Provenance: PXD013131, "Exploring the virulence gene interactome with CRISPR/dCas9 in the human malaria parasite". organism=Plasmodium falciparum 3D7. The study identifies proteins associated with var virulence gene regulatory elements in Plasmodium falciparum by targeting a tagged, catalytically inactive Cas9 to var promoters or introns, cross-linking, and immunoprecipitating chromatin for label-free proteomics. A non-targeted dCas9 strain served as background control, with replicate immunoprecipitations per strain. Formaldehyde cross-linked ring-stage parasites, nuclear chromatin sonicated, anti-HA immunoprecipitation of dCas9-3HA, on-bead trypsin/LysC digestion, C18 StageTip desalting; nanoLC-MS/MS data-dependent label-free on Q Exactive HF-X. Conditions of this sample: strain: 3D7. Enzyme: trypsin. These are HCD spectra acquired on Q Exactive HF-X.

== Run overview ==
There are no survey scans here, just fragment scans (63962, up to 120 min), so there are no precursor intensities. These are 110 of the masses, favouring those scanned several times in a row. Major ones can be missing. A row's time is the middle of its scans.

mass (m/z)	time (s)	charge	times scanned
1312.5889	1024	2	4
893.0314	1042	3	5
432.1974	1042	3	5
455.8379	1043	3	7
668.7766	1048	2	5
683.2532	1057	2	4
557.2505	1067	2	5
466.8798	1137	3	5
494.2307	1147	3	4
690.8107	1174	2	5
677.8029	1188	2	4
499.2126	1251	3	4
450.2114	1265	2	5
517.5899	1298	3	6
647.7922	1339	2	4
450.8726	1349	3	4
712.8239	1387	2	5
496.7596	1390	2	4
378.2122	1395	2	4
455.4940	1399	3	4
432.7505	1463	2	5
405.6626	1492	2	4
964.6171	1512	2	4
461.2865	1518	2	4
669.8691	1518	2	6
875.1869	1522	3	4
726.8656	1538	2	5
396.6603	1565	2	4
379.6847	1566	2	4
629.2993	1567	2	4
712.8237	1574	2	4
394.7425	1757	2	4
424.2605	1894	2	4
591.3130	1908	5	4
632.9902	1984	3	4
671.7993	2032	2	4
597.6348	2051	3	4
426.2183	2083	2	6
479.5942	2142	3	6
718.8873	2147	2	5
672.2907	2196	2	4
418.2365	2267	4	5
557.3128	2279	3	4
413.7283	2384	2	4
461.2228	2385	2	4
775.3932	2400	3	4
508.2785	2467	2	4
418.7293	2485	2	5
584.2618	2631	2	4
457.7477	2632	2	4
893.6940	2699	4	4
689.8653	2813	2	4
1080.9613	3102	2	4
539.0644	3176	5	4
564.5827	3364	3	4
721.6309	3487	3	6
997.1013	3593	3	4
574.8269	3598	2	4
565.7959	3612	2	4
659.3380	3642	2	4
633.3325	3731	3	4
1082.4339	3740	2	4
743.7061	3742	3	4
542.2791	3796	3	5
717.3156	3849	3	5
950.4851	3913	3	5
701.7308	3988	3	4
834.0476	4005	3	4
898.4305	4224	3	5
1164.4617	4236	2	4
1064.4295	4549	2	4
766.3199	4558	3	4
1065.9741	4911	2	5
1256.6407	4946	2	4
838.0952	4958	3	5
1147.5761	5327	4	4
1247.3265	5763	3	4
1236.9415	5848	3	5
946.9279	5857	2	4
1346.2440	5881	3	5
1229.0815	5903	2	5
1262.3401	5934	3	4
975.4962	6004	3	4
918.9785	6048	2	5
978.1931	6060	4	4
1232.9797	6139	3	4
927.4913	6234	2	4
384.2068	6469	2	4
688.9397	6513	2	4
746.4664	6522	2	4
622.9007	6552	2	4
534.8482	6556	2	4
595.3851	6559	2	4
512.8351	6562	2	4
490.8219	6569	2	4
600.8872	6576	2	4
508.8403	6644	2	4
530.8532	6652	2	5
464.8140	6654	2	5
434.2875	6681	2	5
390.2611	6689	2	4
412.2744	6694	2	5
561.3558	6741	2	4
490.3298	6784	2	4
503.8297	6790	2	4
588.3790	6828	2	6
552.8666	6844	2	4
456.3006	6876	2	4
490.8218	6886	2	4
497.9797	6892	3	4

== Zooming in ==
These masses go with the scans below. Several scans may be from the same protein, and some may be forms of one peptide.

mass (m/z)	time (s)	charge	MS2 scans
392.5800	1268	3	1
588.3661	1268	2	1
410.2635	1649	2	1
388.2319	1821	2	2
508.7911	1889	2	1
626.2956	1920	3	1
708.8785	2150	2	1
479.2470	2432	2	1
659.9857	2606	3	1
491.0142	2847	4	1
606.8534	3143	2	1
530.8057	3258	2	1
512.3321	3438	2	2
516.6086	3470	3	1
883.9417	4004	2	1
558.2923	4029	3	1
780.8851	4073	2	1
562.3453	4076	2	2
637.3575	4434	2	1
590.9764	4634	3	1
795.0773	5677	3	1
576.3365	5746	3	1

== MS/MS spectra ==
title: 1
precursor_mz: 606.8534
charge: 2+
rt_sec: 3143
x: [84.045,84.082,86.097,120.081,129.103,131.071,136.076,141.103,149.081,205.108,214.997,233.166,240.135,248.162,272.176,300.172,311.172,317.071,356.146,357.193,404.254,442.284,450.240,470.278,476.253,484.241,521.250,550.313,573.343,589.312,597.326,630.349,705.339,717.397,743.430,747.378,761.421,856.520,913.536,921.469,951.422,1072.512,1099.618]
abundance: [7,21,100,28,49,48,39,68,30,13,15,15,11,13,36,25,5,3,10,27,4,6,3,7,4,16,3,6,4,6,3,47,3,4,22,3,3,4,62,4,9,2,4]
Fragment matches: 84.05 (imm E-H2O), 84.08 (imm K-NH3), 86.10 (imm L/I), 129.10 (y1-H2O), 272.18 (a2), 300.17 (b2), 356.15 (int PEE), 357.19 (b3), 404.25 (y3), 442.28 (a4), 470.28 (b4), 484.24 (int PEEK), 550.31 (y9++), 630.35 (y5), 743.43 (y6), 856.52 (y7), 913.54 (y8), 1099.62 (y9)
Top hit: LWGLLPEEKK
Estimated probability: 99%

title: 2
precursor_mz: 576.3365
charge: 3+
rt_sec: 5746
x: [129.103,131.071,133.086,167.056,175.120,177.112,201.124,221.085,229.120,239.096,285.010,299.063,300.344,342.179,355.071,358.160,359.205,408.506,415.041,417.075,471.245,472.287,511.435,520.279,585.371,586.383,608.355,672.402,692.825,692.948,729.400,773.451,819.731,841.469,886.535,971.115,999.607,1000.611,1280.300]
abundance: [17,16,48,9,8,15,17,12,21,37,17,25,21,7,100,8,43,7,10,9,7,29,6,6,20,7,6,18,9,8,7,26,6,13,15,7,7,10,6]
Fragment matches: 175.12 (y1), 201.12 (a2), 229.12 (b2), 342.18 (y3-NH3), 358.16 (b3), 359.21 (y3), 471.25 (b4), 472.29 (y4), 585.37 (y5), 672.40 (y6), 773.45 (y7), 841.47 (b7), 886.54 (y8), 999.61 (y9)
Top hit: LDEIEKIITSILPSR
Estimated probability: 99%

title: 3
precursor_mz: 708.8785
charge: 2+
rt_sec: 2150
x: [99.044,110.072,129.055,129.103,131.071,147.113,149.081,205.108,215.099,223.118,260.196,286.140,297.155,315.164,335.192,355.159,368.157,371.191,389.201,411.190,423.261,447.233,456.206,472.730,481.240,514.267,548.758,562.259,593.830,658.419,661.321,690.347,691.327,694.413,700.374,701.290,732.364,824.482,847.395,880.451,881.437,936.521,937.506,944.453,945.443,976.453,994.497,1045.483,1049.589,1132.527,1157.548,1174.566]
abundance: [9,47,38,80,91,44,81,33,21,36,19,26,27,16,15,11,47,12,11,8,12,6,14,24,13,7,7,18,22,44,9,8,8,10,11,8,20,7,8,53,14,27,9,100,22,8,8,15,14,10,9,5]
Fragment matches: 110.07 (imm H), 129.10 (y1-H2O), 147.11 (y1), 260.20 (y2), 368.16 (b3), 423.26 (y3), 481.24 (b4), 593.83 (y10++), 694.41 (y6), 700.37 (precursor-NH3++), 936.52 (y8), 994.50 (b9), 1049.59 (y9), 1157.55 (b10)
Top hit: TEHLNQGTLYLK
Estimated probability: 99%

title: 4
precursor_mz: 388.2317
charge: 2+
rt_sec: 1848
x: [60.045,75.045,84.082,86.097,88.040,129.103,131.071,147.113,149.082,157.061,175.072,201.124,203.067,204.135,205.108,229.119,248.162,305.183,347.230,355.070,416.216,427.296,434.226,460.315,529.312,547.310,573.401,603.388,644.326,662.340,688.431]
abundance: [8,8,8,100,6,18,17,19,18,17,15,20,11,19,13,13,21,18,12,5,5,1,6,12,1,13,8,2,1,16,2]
Fragment matches: 60.05 (a1), 84.08 (imm K-NH3), 86.10 (imm L/I), 88.04 (imm D), 129.10 (y1-H2O), 147.11 (y1), 175.07 (a2), 201.12 (int VT), 203.07 (b2), 229.12 (int DI), 248.16 (y2), 347.23 (y3), 427.30 (int ILVT), 460.32 (y4), 573.40 (y5), 688.43 (y6)
Top hit: SDILVTK
Estimated probability: 99%

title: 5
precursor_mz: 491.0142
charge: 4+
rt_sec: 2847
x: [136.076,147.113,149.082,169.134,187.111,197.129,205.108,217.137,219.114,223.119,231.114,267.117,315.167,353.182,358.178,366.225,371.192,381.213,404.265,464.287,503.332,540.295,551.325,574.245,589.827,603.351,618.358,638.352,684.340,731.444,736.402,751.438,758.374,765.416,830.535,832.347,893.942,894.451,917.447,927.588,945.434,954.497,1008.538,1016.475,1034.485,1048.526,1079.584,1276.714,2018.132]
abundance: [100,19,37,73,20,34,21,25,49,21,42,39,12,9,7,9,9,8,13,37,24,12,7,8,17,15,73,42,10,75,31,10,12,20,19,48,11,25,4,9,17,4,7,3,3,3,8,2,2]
Fragment matches: 147.11 (y1), 366.23 (y6++), 404.27 (y3), 464.29 (y8++), 503.33 (y4), 618.36 (y5), 731.44 (y6), 832.35 (b7-H2O), 945.43 (b8-H2O), 1016.48 (b9-H2O), 1034.49 (b9)
Top hit: EFSENKDIAPVIDVTRK
Estimated probability: 90%

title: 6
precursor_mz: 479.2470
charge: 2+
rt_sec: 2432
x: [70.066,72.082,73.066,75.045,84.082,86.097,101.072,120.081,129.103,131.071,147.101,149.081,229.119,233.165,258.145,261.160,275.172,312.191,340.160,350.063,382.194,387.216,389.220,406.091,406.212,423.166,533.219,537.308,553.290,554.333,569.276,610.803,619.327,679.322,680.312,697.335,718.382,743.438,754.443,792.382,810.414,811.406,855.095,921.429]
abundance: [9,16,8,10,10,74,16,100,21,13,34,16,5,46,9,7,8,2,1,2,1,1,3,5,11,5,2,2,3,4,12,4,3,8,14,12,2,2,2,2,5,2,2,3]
Fragment matches: 84.08 (imm K-NH3), 86.10 (imm L/I), 101.07 (imm Q), 120.08 (imm F), 129.10 (y1-H2O), 233.17 (a2), 258.15 (y2-NH3), 261.16 (b2), 275.17 (y2), 389.22 (b3), 406.21 (y3), 569.28 (y4), 680.31 (y5-NH3), 697.34 (y5), 810.41 (y6)
Top hit: FLQYMQK
Estimated probability: 99%

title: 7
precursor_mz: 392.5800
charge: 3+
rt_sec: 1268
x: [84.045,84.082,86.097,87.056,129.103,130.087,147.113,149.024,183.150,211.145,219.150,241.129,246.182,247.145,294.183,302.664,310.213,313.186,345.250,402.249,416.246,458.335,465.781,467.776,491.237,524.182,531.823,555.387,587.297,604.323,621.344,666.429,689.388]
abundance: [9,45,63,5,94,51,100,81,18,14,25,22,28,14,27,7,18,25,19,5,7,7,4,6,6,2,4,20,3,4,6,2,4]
Fragment matches: 84.05 (imm Q-NH3), 84.08 (imm K-NH3), 86.10 (imm L/I), 87.06 (imm N), 129.10 (y1-H2O), 130.09 (y1-NH3), 147.11 (y1), 183.15 (int PI-CO), 211.15 (int PI), 246.18 (y2), 247.15 (b4++), 302.66 (b5-NH3++), 310.21 (int PIV), 345.25 (y3), 416.25 (b7++), 458.34 (y4), 465.78 (b8++), 467.78 (y8++), 531.82 (y9++), 555.39 (y5), 604.32 (b5-NH3), 621.34 (b5)
Top hit: LKHNQPIVVK
Estimated probability: 99%

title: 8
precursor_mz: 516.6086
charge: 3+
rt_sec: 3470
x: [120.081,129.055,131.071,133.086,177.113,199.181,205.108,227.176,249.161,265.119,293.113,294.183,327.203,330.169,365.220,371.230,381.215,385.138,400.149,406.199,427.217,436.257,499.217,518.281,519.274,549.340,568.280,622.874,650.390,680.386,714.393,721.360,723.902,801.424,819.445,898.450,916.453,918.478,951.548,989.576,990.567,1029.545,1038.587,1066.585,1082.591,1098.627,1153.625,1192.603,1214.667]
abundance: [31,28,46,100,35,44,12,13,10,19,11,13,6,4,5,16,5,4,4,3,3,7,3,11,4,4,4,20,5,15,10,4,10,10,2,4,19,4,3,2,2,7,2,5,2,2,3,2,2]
Fragment matches: 120.08 (imm F), 199.18 (a2), 227.18 (b2), 381.22 (y3), 406.20 (int IEY), 518.28 (y4), 519.27 (b4), 714.39 (y6), 801.42 (y7), 898.45 (y8-H2O), 916.45 (y8), 1029.55 (y9), 1192.60 (y10)
Top hit: IIEYIDSPVHFSK
Estimated probability: 99%

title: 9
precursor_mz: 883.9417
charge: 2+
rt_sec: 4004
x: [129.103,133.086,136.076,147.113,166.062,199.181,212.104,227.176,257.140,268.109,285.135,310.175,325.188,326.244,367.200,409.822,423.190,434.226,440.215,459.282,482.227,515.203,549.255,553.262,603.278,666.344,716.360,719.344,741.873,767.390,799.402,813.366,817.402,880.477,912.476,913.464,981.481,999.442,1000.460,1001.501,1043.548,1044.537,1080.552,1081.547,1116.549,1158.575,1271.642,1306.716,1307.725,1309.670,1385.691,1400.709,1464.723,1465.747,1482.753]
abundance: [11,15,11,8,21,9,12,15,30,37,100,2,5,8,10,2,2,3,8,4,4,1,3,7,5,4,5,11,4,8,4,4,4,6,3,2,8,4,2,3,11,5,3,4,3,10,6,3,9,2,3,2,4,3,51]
Fragment matches: 129.10 (y1-H2O), 136.08 (imm Y), 147.11 (y1), 212.10 (int PN), 257.14 (a2), 285.14 (b2), 310.18 (y2), 325.19 (int PNI), 367.20 (y3), 440.22 (int PNID), 482.23 (y4), 553.26 (y5), 603.28 (int PNIDY), 666.34 (y6), 716.36 (int PNIDYL), 741.87 (y13++), 767.39 (y7), 880.48 (y8), 1043.55 (y9), 1158.58 (y10), 1271.64 (y11), 1385.69 (y12), 1400.71 (b12), 1464.72 (y13-H2O), 1465.75 (y13-NH3), 1482.75 (y13)
Top hit: FHPNIDYLTLADGYK
Estimated probability: 99%

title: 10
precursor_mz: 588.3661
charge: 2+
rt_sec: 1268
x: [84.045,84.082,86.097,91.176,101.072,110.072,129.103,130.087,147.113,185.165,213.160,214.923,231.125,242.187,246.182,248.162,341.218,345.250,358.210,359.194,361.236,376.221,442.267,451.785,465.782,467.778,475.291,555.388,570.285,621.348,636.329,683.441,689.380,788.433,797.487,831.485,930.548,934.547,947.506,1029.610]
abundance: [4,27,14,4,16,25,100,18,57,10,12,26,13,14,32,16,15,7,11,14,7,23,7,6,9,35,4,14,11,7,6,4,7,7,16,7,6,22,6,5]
Same neutral mass as scan 7, in a different charge state and at about the same time. Recurring here: that scan's b5, b8++, y1, y2, y3, y5 and y8++.
Fragment matches: 84.05 (imm Q-NH3), 84.08 (imm K-NH3), 86.10 (imm L/I), 101.07 (imm Q), 110.07 (imm H), 129.10 (y1-H2O), 130.09 (y1-NH3), 147.11 (y1), 185.17 (int IV-CO), 213.16 (int IV), 242.19 (b2), 246.18 (y2), 345.25 (y3), 361.24 (b3-H2O), 465.78 (b8++), 467.78 (y8++), 555.39 (y5), 621.35 (b5), 683.44 (y6), 797.49 (y7), 831.49 (b7), 930.55 (b8), 934.55 (y8)
Top hit: LKHNQPIVVK
Estimated probability: 99%

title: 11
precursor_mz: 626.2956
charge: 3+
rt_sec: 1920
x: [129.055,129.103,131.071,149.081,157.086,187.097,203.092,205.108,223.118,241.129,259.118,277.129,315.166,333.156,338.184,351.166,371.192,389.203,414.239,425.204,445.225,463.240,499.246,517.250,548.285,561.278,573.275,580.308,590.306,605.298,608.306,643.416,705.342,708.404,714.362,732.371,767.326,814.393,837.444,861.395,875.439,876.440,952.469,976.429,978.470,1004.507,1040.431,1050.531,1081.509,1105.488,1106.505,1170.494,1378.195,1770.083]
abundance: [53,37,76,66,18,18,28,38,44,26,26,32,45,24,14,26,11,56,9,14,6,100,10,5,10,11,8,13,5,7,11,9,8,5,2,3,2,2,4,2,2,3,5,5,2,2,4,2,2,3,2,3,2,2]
Fragment matches: 338.18 (y2), 548.29 (b4), 580.31 (y4), 708.40 (y5), 732.37 (b6-CH4SO), 837.44 (y6), 952.47 (y7), 976.43 (b8-CH4SO), 1040.43 (b8), 1081.51 (y8)
Top hit: RYEVM[+15.9949]TEDEKIEYR
Estimated probability: 90%

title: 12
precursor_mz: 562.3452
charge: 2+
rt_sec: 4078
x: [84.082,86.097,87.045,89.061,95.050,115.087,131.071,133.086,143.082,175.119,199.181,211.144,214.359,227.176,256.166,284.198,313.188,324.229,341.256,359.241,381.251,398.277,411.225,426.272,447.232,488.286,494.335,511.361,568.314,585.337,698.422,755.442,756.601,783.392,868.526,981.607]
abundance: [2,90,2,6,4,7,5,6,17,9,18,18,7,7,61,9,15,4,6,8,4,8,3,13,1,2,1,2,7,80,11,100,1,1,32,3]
Fragment matches: 86.10 (imm L/I), 115.09 (a2), 143.08 (b2), 175.12 (y1), 199.18 (int LI-CO), 211.14 (int IP), 227.18 (int LI), 256.17 (b3), 284.20 (int LIG), 359.24 (y3), 381.25 (int IGIP), 398.28 (a5), 411.23 (int IPEA), 426.27 (b5), 488.29 (y4), 568.31 (y5-NH3), 585.34 (y5), 698.42 (y6), 755.44 (y7), 868.53 (y8), 981.61 (y9)
Top hit: AALIGIPEALR
Estimated probability: 99%

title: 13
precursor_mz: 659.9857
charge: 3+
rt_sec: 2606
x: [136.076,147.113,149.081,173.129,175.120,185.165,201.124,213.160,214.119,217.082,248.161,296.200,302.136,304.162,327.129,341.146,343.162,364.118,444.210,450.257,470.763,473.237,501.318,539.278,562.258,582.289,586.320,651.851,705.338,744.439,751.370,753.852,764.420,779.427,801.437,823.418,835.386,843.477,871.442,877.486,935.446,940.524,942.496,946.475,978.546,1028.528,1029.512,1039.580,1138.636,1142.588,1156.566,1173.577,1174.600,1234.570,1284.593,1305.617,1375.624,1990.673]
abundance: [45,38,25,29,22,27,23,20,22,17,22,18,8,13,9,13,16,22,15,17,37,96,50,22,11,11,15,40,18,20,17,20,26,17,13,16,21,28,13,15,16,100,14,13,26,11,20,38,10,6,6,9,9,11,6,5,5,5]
Fragment matches: 147.11 (y1), 217.08 (b2), 364.12 (b3), 473.24 (y4), 586.32 (y5), 1173.58 (y10)
Top hit: TDM[+15.9949]LSLQNEESKIPNDK
Estimated probability: 50%
Runners-up: TDM[+15.9949]LSIQNEESKIPNDK (confidence 50%)

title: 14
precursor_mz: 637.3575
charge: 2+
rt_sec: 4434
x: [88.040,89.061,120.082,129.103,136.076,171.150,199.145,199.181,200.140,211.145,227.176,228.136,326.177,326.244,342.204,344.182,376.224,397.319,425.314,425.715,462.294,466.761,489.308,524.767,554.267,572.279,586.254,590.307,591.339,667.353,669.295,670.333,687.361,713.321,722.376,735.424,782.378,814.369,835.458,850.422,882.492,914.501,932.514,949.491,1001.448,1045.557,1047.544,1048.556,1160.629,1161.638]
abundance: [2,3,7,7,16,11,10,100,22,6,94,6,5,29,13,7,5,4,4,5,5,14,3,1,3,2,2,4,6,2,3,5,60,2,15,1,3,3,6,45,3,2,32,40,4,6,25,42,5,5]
Fragment matches: 88.04 (imm D), 129.10 (y1-H2O), 199.18 (a2), 211.15 (int PL), 227.18 (b2), 342.20 (b3), 344.18 (int ETI), 462.29 (y4), 466.76 (y8++), 572.28 (int PLMET), 591.34 (y5), 722.38 (y6), 835.46 (y7), 914.50 (y8-H2O), 932.51 (y8), 1047.54 (y9), 1160.63 (y10)
Top hit: ILDPLMETITK
Estimated probability: 99%
Probably mixed in: LLVVYPWTQR [z=2] - 326.24 (b3), 425.31 (b4), 590.31 (y4), 687.36 (y5), 850.42 (y6), 949.49 (y7), 1048.56 (y8), 1161.64 (y9)

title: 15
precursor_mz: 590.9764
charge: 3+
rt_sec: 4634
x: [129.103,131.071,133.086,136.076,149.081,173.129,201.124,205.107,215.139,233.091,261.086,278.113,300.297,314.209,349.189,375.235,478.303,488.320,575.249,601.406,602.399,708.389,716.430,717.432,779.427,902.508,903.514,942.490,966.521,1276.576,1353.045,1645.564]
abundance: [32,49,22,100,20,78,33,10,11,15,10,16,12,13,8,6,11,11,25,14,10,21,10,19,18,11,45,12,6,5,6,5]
Fragment matches: 129.10 (y1-H2O), 136.08 (imm Y), 173.13 (a2), 201.12 (b2), 314.21 (b3), 478.30 (y4), 708.39 (y6), 779.43 (y7), 942.49 (y8)
Top hit: TVILEDGTYATEAFLK
Estimated probability: 90%

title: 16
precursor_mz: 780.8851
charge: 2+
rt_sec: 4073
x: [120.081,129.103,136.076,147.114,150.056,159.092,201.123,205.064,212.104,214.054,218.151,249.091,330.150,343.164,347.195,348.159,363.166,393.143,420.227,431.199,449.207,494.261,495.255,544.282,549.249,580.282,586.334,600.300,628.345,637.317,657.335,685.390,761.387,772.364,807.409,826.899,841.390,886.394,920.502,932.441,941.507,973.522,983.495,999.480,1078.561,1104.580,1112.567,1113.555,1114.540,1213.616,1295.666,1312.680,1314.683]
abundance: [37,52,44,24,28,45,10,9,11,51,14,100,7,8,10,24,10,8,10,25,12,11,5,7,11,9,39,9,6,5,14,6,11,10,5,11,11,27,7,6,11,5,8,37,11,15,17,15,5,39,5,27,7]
Fragment matches: 120.08 (imm F), 129.10 (y1-H2O), 136.08 (imm Y), 147.11 (y1), 201.12 (y2-NH3), 218.15 (y2), 249.09 (b2), 330.15 (b3-H2O), 343.16 (int IND), 347.20 (y3), 348.16 (b3), 393.14 (int NDY), 431.20 (b4-H2O), 449.21 (b4), 494.26 (y4), 544.28 (b5-H2O), 657.34 (y5), 772.36 (y6), 886.39 (y7), 999.48 (y8), 1112.57 (y9), 1213.62 (y10), 1295.67 (y11-NH3), 1312.68 (y11)
Top hit: TM[+15.9949]VTIINDYFEAK
Estimated probability: 99%

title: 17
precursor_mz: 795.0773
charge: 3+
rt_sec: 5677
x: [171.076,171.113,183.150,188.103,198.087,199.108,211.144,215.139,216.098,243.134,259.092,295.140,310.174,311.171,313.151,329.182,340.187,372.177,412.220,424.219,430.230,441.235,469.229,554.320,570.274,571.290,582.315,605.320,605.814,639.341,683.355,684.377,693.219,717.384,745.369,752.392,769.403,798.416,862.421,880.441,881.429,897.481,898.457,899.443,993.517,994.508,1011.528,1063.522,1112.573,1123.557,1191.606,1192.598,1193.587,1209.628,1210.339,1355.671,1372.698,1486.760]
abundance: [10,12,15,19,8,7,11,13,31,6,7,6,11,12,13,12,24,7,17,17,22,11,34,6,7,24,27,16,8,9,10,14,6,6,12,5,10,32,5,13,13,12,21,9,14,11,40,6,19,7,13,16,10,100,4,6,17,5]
Fragment matches: 171.11 (int TP-CO), 183.15 (int PL-CO), 188.10 (a2), 198.09 (b2-H2O), 199.11 (int TP), 211.14 (int PL), 215.14 (int TL), 216.10 (b2), 243.13 (int LE), 259.09 (int EE), 295.14 (int PTN-H2O), 310.17 (y2), 311.17 (b3-H2O), 313.15 (int PTN), 329.18 (b3), 340.19 (int PLE), 372.18 (int LEE), 412.22 (b4-H2O), 424.22 (y3), 430.23 (b4), 441.24 (int TPLE), 469.23 (int PLEE), 571.29 (y4), 582.32 (int PLEEL), 605.32 (y10++), 684.38 (y5), 752.39 (b7-NH3), 769.40 (b7), 798.42 (y6), 880.44 (b8-H2O), 881.43 (b8-NH3), 897.48 (y7), 898.46 (b8), 993.52 (b9-H2O), 994.51 (b9-NH3), 1011.53 (b9), 1112.57 (y9), 1191.61 (y10-H2O), 1192.60 (y10-NH3), 1209.63 (y10), 1355.67 (b12-NH3), 1372.70 (b12), 1486.76 (b13)
Top hit: NTLTPLEELYPTNVNLFNYK
Estimated probability: 99%

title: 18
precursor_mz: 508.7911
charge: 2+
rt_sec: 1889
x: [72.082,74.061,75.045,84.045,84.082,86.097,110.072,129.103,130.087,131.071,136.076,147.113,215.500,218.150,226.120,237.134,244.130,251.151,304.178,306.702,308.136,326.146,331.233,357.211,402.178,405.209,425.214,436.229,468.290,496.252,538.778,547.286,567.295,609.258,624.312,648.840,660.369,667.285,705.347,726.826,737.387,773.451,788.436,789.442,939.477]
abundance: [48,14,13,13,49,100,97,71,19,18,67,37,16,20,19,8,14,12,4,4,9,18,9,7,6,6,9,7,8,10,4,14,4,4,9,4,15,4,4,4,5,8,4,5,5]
Fragment matches: 72.08 (imm V), 84.08 (imm K-NH3), 86.10 (imm L/I), 129.10 (y1-H2O), 130.09 (y1-NH3), 147.11 (y1), 226.12 (b3-H2O), 244.13 (b3), 357.21 (b4), 405.21 (y4), 547.29 (y6), 660.37 (y7), 773.45 (y8)
Top hit: GSVLIAASGNK
Estimated probability: 99%
Probably mixed in: TSHVAQIYGHEDNIHLAK [z=4] - 218.15 (y2), 326.15 (b3), 331.23 (y3), 425.21 (b4), 468.29 (y4), 496.25 (b5), 624.31 (b6)

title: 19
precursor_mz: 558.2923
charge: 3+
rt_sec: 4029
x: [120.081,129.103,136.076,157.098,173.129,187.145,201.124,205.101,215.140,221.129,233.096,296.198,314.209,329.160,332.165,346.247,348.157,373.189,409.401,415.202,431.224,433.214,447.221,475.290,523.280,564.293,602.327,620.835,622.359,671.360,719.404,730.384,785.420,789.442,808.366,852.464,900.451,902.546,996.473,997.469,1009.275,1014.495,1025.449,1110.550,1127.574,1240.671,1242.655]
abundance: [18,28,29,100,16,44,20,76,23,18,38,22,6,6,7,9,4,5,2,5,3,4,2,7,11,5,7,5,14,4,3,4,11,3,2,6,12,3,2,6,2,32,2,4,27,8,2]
Fragment matches: 120.08 (imm F), 129.10 (y1-H2O), 136.08 (imm Y), 173.13 (int VT-CO), 187.15 (int TI-CO), 201.12 (int VT), 205.10 (a2), 215.14 (int TI), 233.10 (b2), 296.20 (int VTI-H2O), 314.21 (int VTI), 332.17 (b3), 346.25 (y3), 348.16 (int FEA), 415.20 (b4-H2O), 433.21 (b4), 475.29 (y4), 564.29 (y9++), 620.84 (y10++), 622.36 (y5), 671.36 (y11++), 785.42 (y6), 900.45 (y7), 997.47 (y8-NH3), 1014.50 (y8), 1110.55 (y9-NH3), 1127.57 (y9), 1240.67 (y10)
Top hit: TMVTIINDYFEAKK
Estimated probability: 99%

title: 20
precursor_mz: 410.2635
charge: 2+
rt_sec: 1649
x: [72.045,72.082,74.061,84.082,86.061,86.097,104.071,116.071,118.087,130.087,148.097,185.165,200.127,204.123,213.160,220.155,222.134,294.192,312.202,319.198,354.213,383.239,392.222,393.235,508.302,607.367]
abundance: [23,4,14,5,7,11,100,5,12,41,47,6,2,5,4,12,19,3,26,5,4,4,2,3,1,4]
Fragment matches: 72.08 (imm V), 86.10 (imm L/I), 185.17 (a2), 213.16 (b2), 508.30 (y4), 607.37 (y5)
Top hit: VIVVPHR
Estimated probability: 90%

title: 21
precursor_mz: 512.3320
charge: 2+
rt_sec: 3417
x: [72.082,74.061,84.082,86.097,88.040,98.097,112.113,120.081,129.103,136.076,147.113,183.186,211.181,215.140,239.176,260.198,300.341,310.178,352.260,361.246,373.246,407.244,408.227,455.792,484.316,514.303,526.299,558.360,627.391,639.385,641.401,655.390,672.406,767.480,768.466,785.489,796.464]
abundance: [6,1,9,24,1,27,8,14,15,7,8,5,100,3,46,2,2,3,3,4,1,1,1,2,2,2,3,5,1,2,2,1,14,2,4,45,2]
Fragment matches: no assignments
Top hit: no confident match

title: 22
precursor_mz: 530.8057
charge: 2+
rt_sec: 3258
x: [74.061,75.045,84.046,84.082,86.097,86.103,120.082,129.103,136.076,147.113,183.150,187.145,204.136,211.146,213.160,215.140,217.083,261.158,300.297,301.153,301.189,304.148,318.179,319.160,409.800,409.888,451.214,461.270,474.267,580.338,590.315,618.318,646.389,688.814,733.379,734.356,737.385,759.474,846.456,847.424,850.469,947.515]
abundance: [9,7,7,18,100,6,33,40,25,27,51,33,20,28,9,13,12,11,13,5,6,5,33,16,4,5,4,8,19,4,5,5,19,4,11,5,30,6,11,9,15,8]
Fragment matches: 74.06 (imm T), 84.05 (imm E-H2O), 84.08 (imm K-NH3), 86.10 (imm L/I), 120.08 (imm F), 129.10 (y1-H2O), 147.11 (y1), 183.15 (a2), 211.15 (b2), 261.16 (y2), 461.27 (y4), 474.27 (y8++), 590.32 (y5), 737.39 (y6), 850.47 (y7), 947.52 (y8)
Top hit: LPIFETVNK
Estimated probability: 99%

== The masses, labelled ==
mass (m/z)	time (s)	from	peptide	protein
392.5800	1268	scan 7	LKHNQPIVVK	60S ribosomal protein L27a, putative (C6KT23)
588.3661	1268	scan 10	LKHNQPIVVK	60S ribosomal protein L27a, putative (C6KT23)
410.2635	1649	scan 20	VIVVPHR	rRNA 2'-O-methyltransferase fibrillarin (Q8IM23)
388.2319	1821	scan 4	SDILVTK	rRNA 2'-O-methyltransferase fibrillarin (Q8IM23)
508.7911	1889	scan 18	GSVLIAASGNK	SUB2
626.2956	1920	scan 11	RYEVM[+15.9949]TEDEKIEYR	rRNA 2'-O-methyltransferase fibrillarin (Q8IM23)
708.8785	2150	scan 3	TEHLNQGTLYLK	Transmembrane emp24 domain-containing protein, putative (Q8IDZ5)
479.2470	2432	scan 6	FLQYMQK	40S ribosomal protein S15A, putative (O77395)
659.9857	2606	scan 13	TDM[+15.9949]LSLQNEESKIPNDK (I or L uncertain)	Rhoptry-associated protein 1 (Q8ILZ1)
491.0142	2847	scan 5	EFSENKDIAPVIDVTRK	60S ribosomal protein L27a, putative (C6KT23)
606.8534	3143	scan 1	LWGLLPEEKK	60S ribosomal protein L27a, putative (C6KT23)
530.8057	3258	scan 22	LPIFETVNK	Transmembrane emp24 domain-containing protein, putative (Q8IDZ5)
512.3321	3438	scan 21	unknown	-
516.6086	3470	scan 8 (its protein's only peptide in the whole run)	IIEYIDSPVHFSK	GTP-binding translation elongation factor tu family protein, putative (Q8IBU4) (rests on one peptide)
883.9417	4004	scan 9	FHPNIDYLTLADGYK	Rhoptry-associated protein 1 (Q8ILZ1)
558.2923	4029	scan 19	TMVTIINDYFEAKK	Rhoptry-associated protein 1 (Q8ILZ1)
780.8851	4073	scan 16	TM[+15.9949]VTIINDYFEAK	Rhoptry-associated protein 1 (Q8ILZ1)
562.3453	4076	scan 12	AALIGIPEALR	Proliferation-associated protein 2g4, putative (Q8ILI2)
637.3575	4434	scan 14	ILDPLMETITK	Coatomer subunit beta, putative (Q8ILG6)
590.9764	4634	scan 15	TVILEDGTYATEAFLK	Coatomer subunit beta, putative (Q8ILG6)
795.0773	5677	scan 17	NTLTPLEELYPTNVNLFNYK	Rhoptry-associated protein 1 (Q8ILZ1)
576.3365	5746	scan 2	LDEIEKIITSILPSR	40S ribosomal protein S15A, putative (O77395)

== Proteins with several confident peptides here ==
- Scans 1, 5, 7 and 10: 3 peptides of 60S ribosomal protein L27a, putative (PF3D7_0618300, C6KT23). These scans cover residues 78-87, 89-105 and 116-125 of its 148 residues.
- Scans 2 and 6: 2 peptides of 40S ribosomal protein S15A, putative (PF3D7_0316800, O77395). These scans cover residues 37-43 and 83-97 of its 130 residues.
- Scans 3 and 22: 2 peptides of Transmembrane emp24 domain-containing protein, putative (PF3D7_1333300, Q8IDZ5). These scans cover residues 78-86 and 134-145 of its 211 residues.
- Scans 4, 11 and 20: 3 peptides of rRNA 2'-O-methyltransferase fibrillarin (PF3D7_1407100, Q8IM23). These scans cover residues 90-96, 107-113 and 126-139 of its 318 residues.
- Scans 9, 13, 16, 17 and 19: 5 peptides of Rhoptry-associated protein 1 (PF3D7_1410400, Q8ILZ1). These scans cover residues 200-219, 432-446, 689-702 and 714-730 of its 782 residues.
- Scans 14 and 15: 2 peptides of Coatomer subunit beta, putative (PF3D7_1429800, Q8ILG6). These scans cover residues 133-143 and 738-753 of its 1370 residues.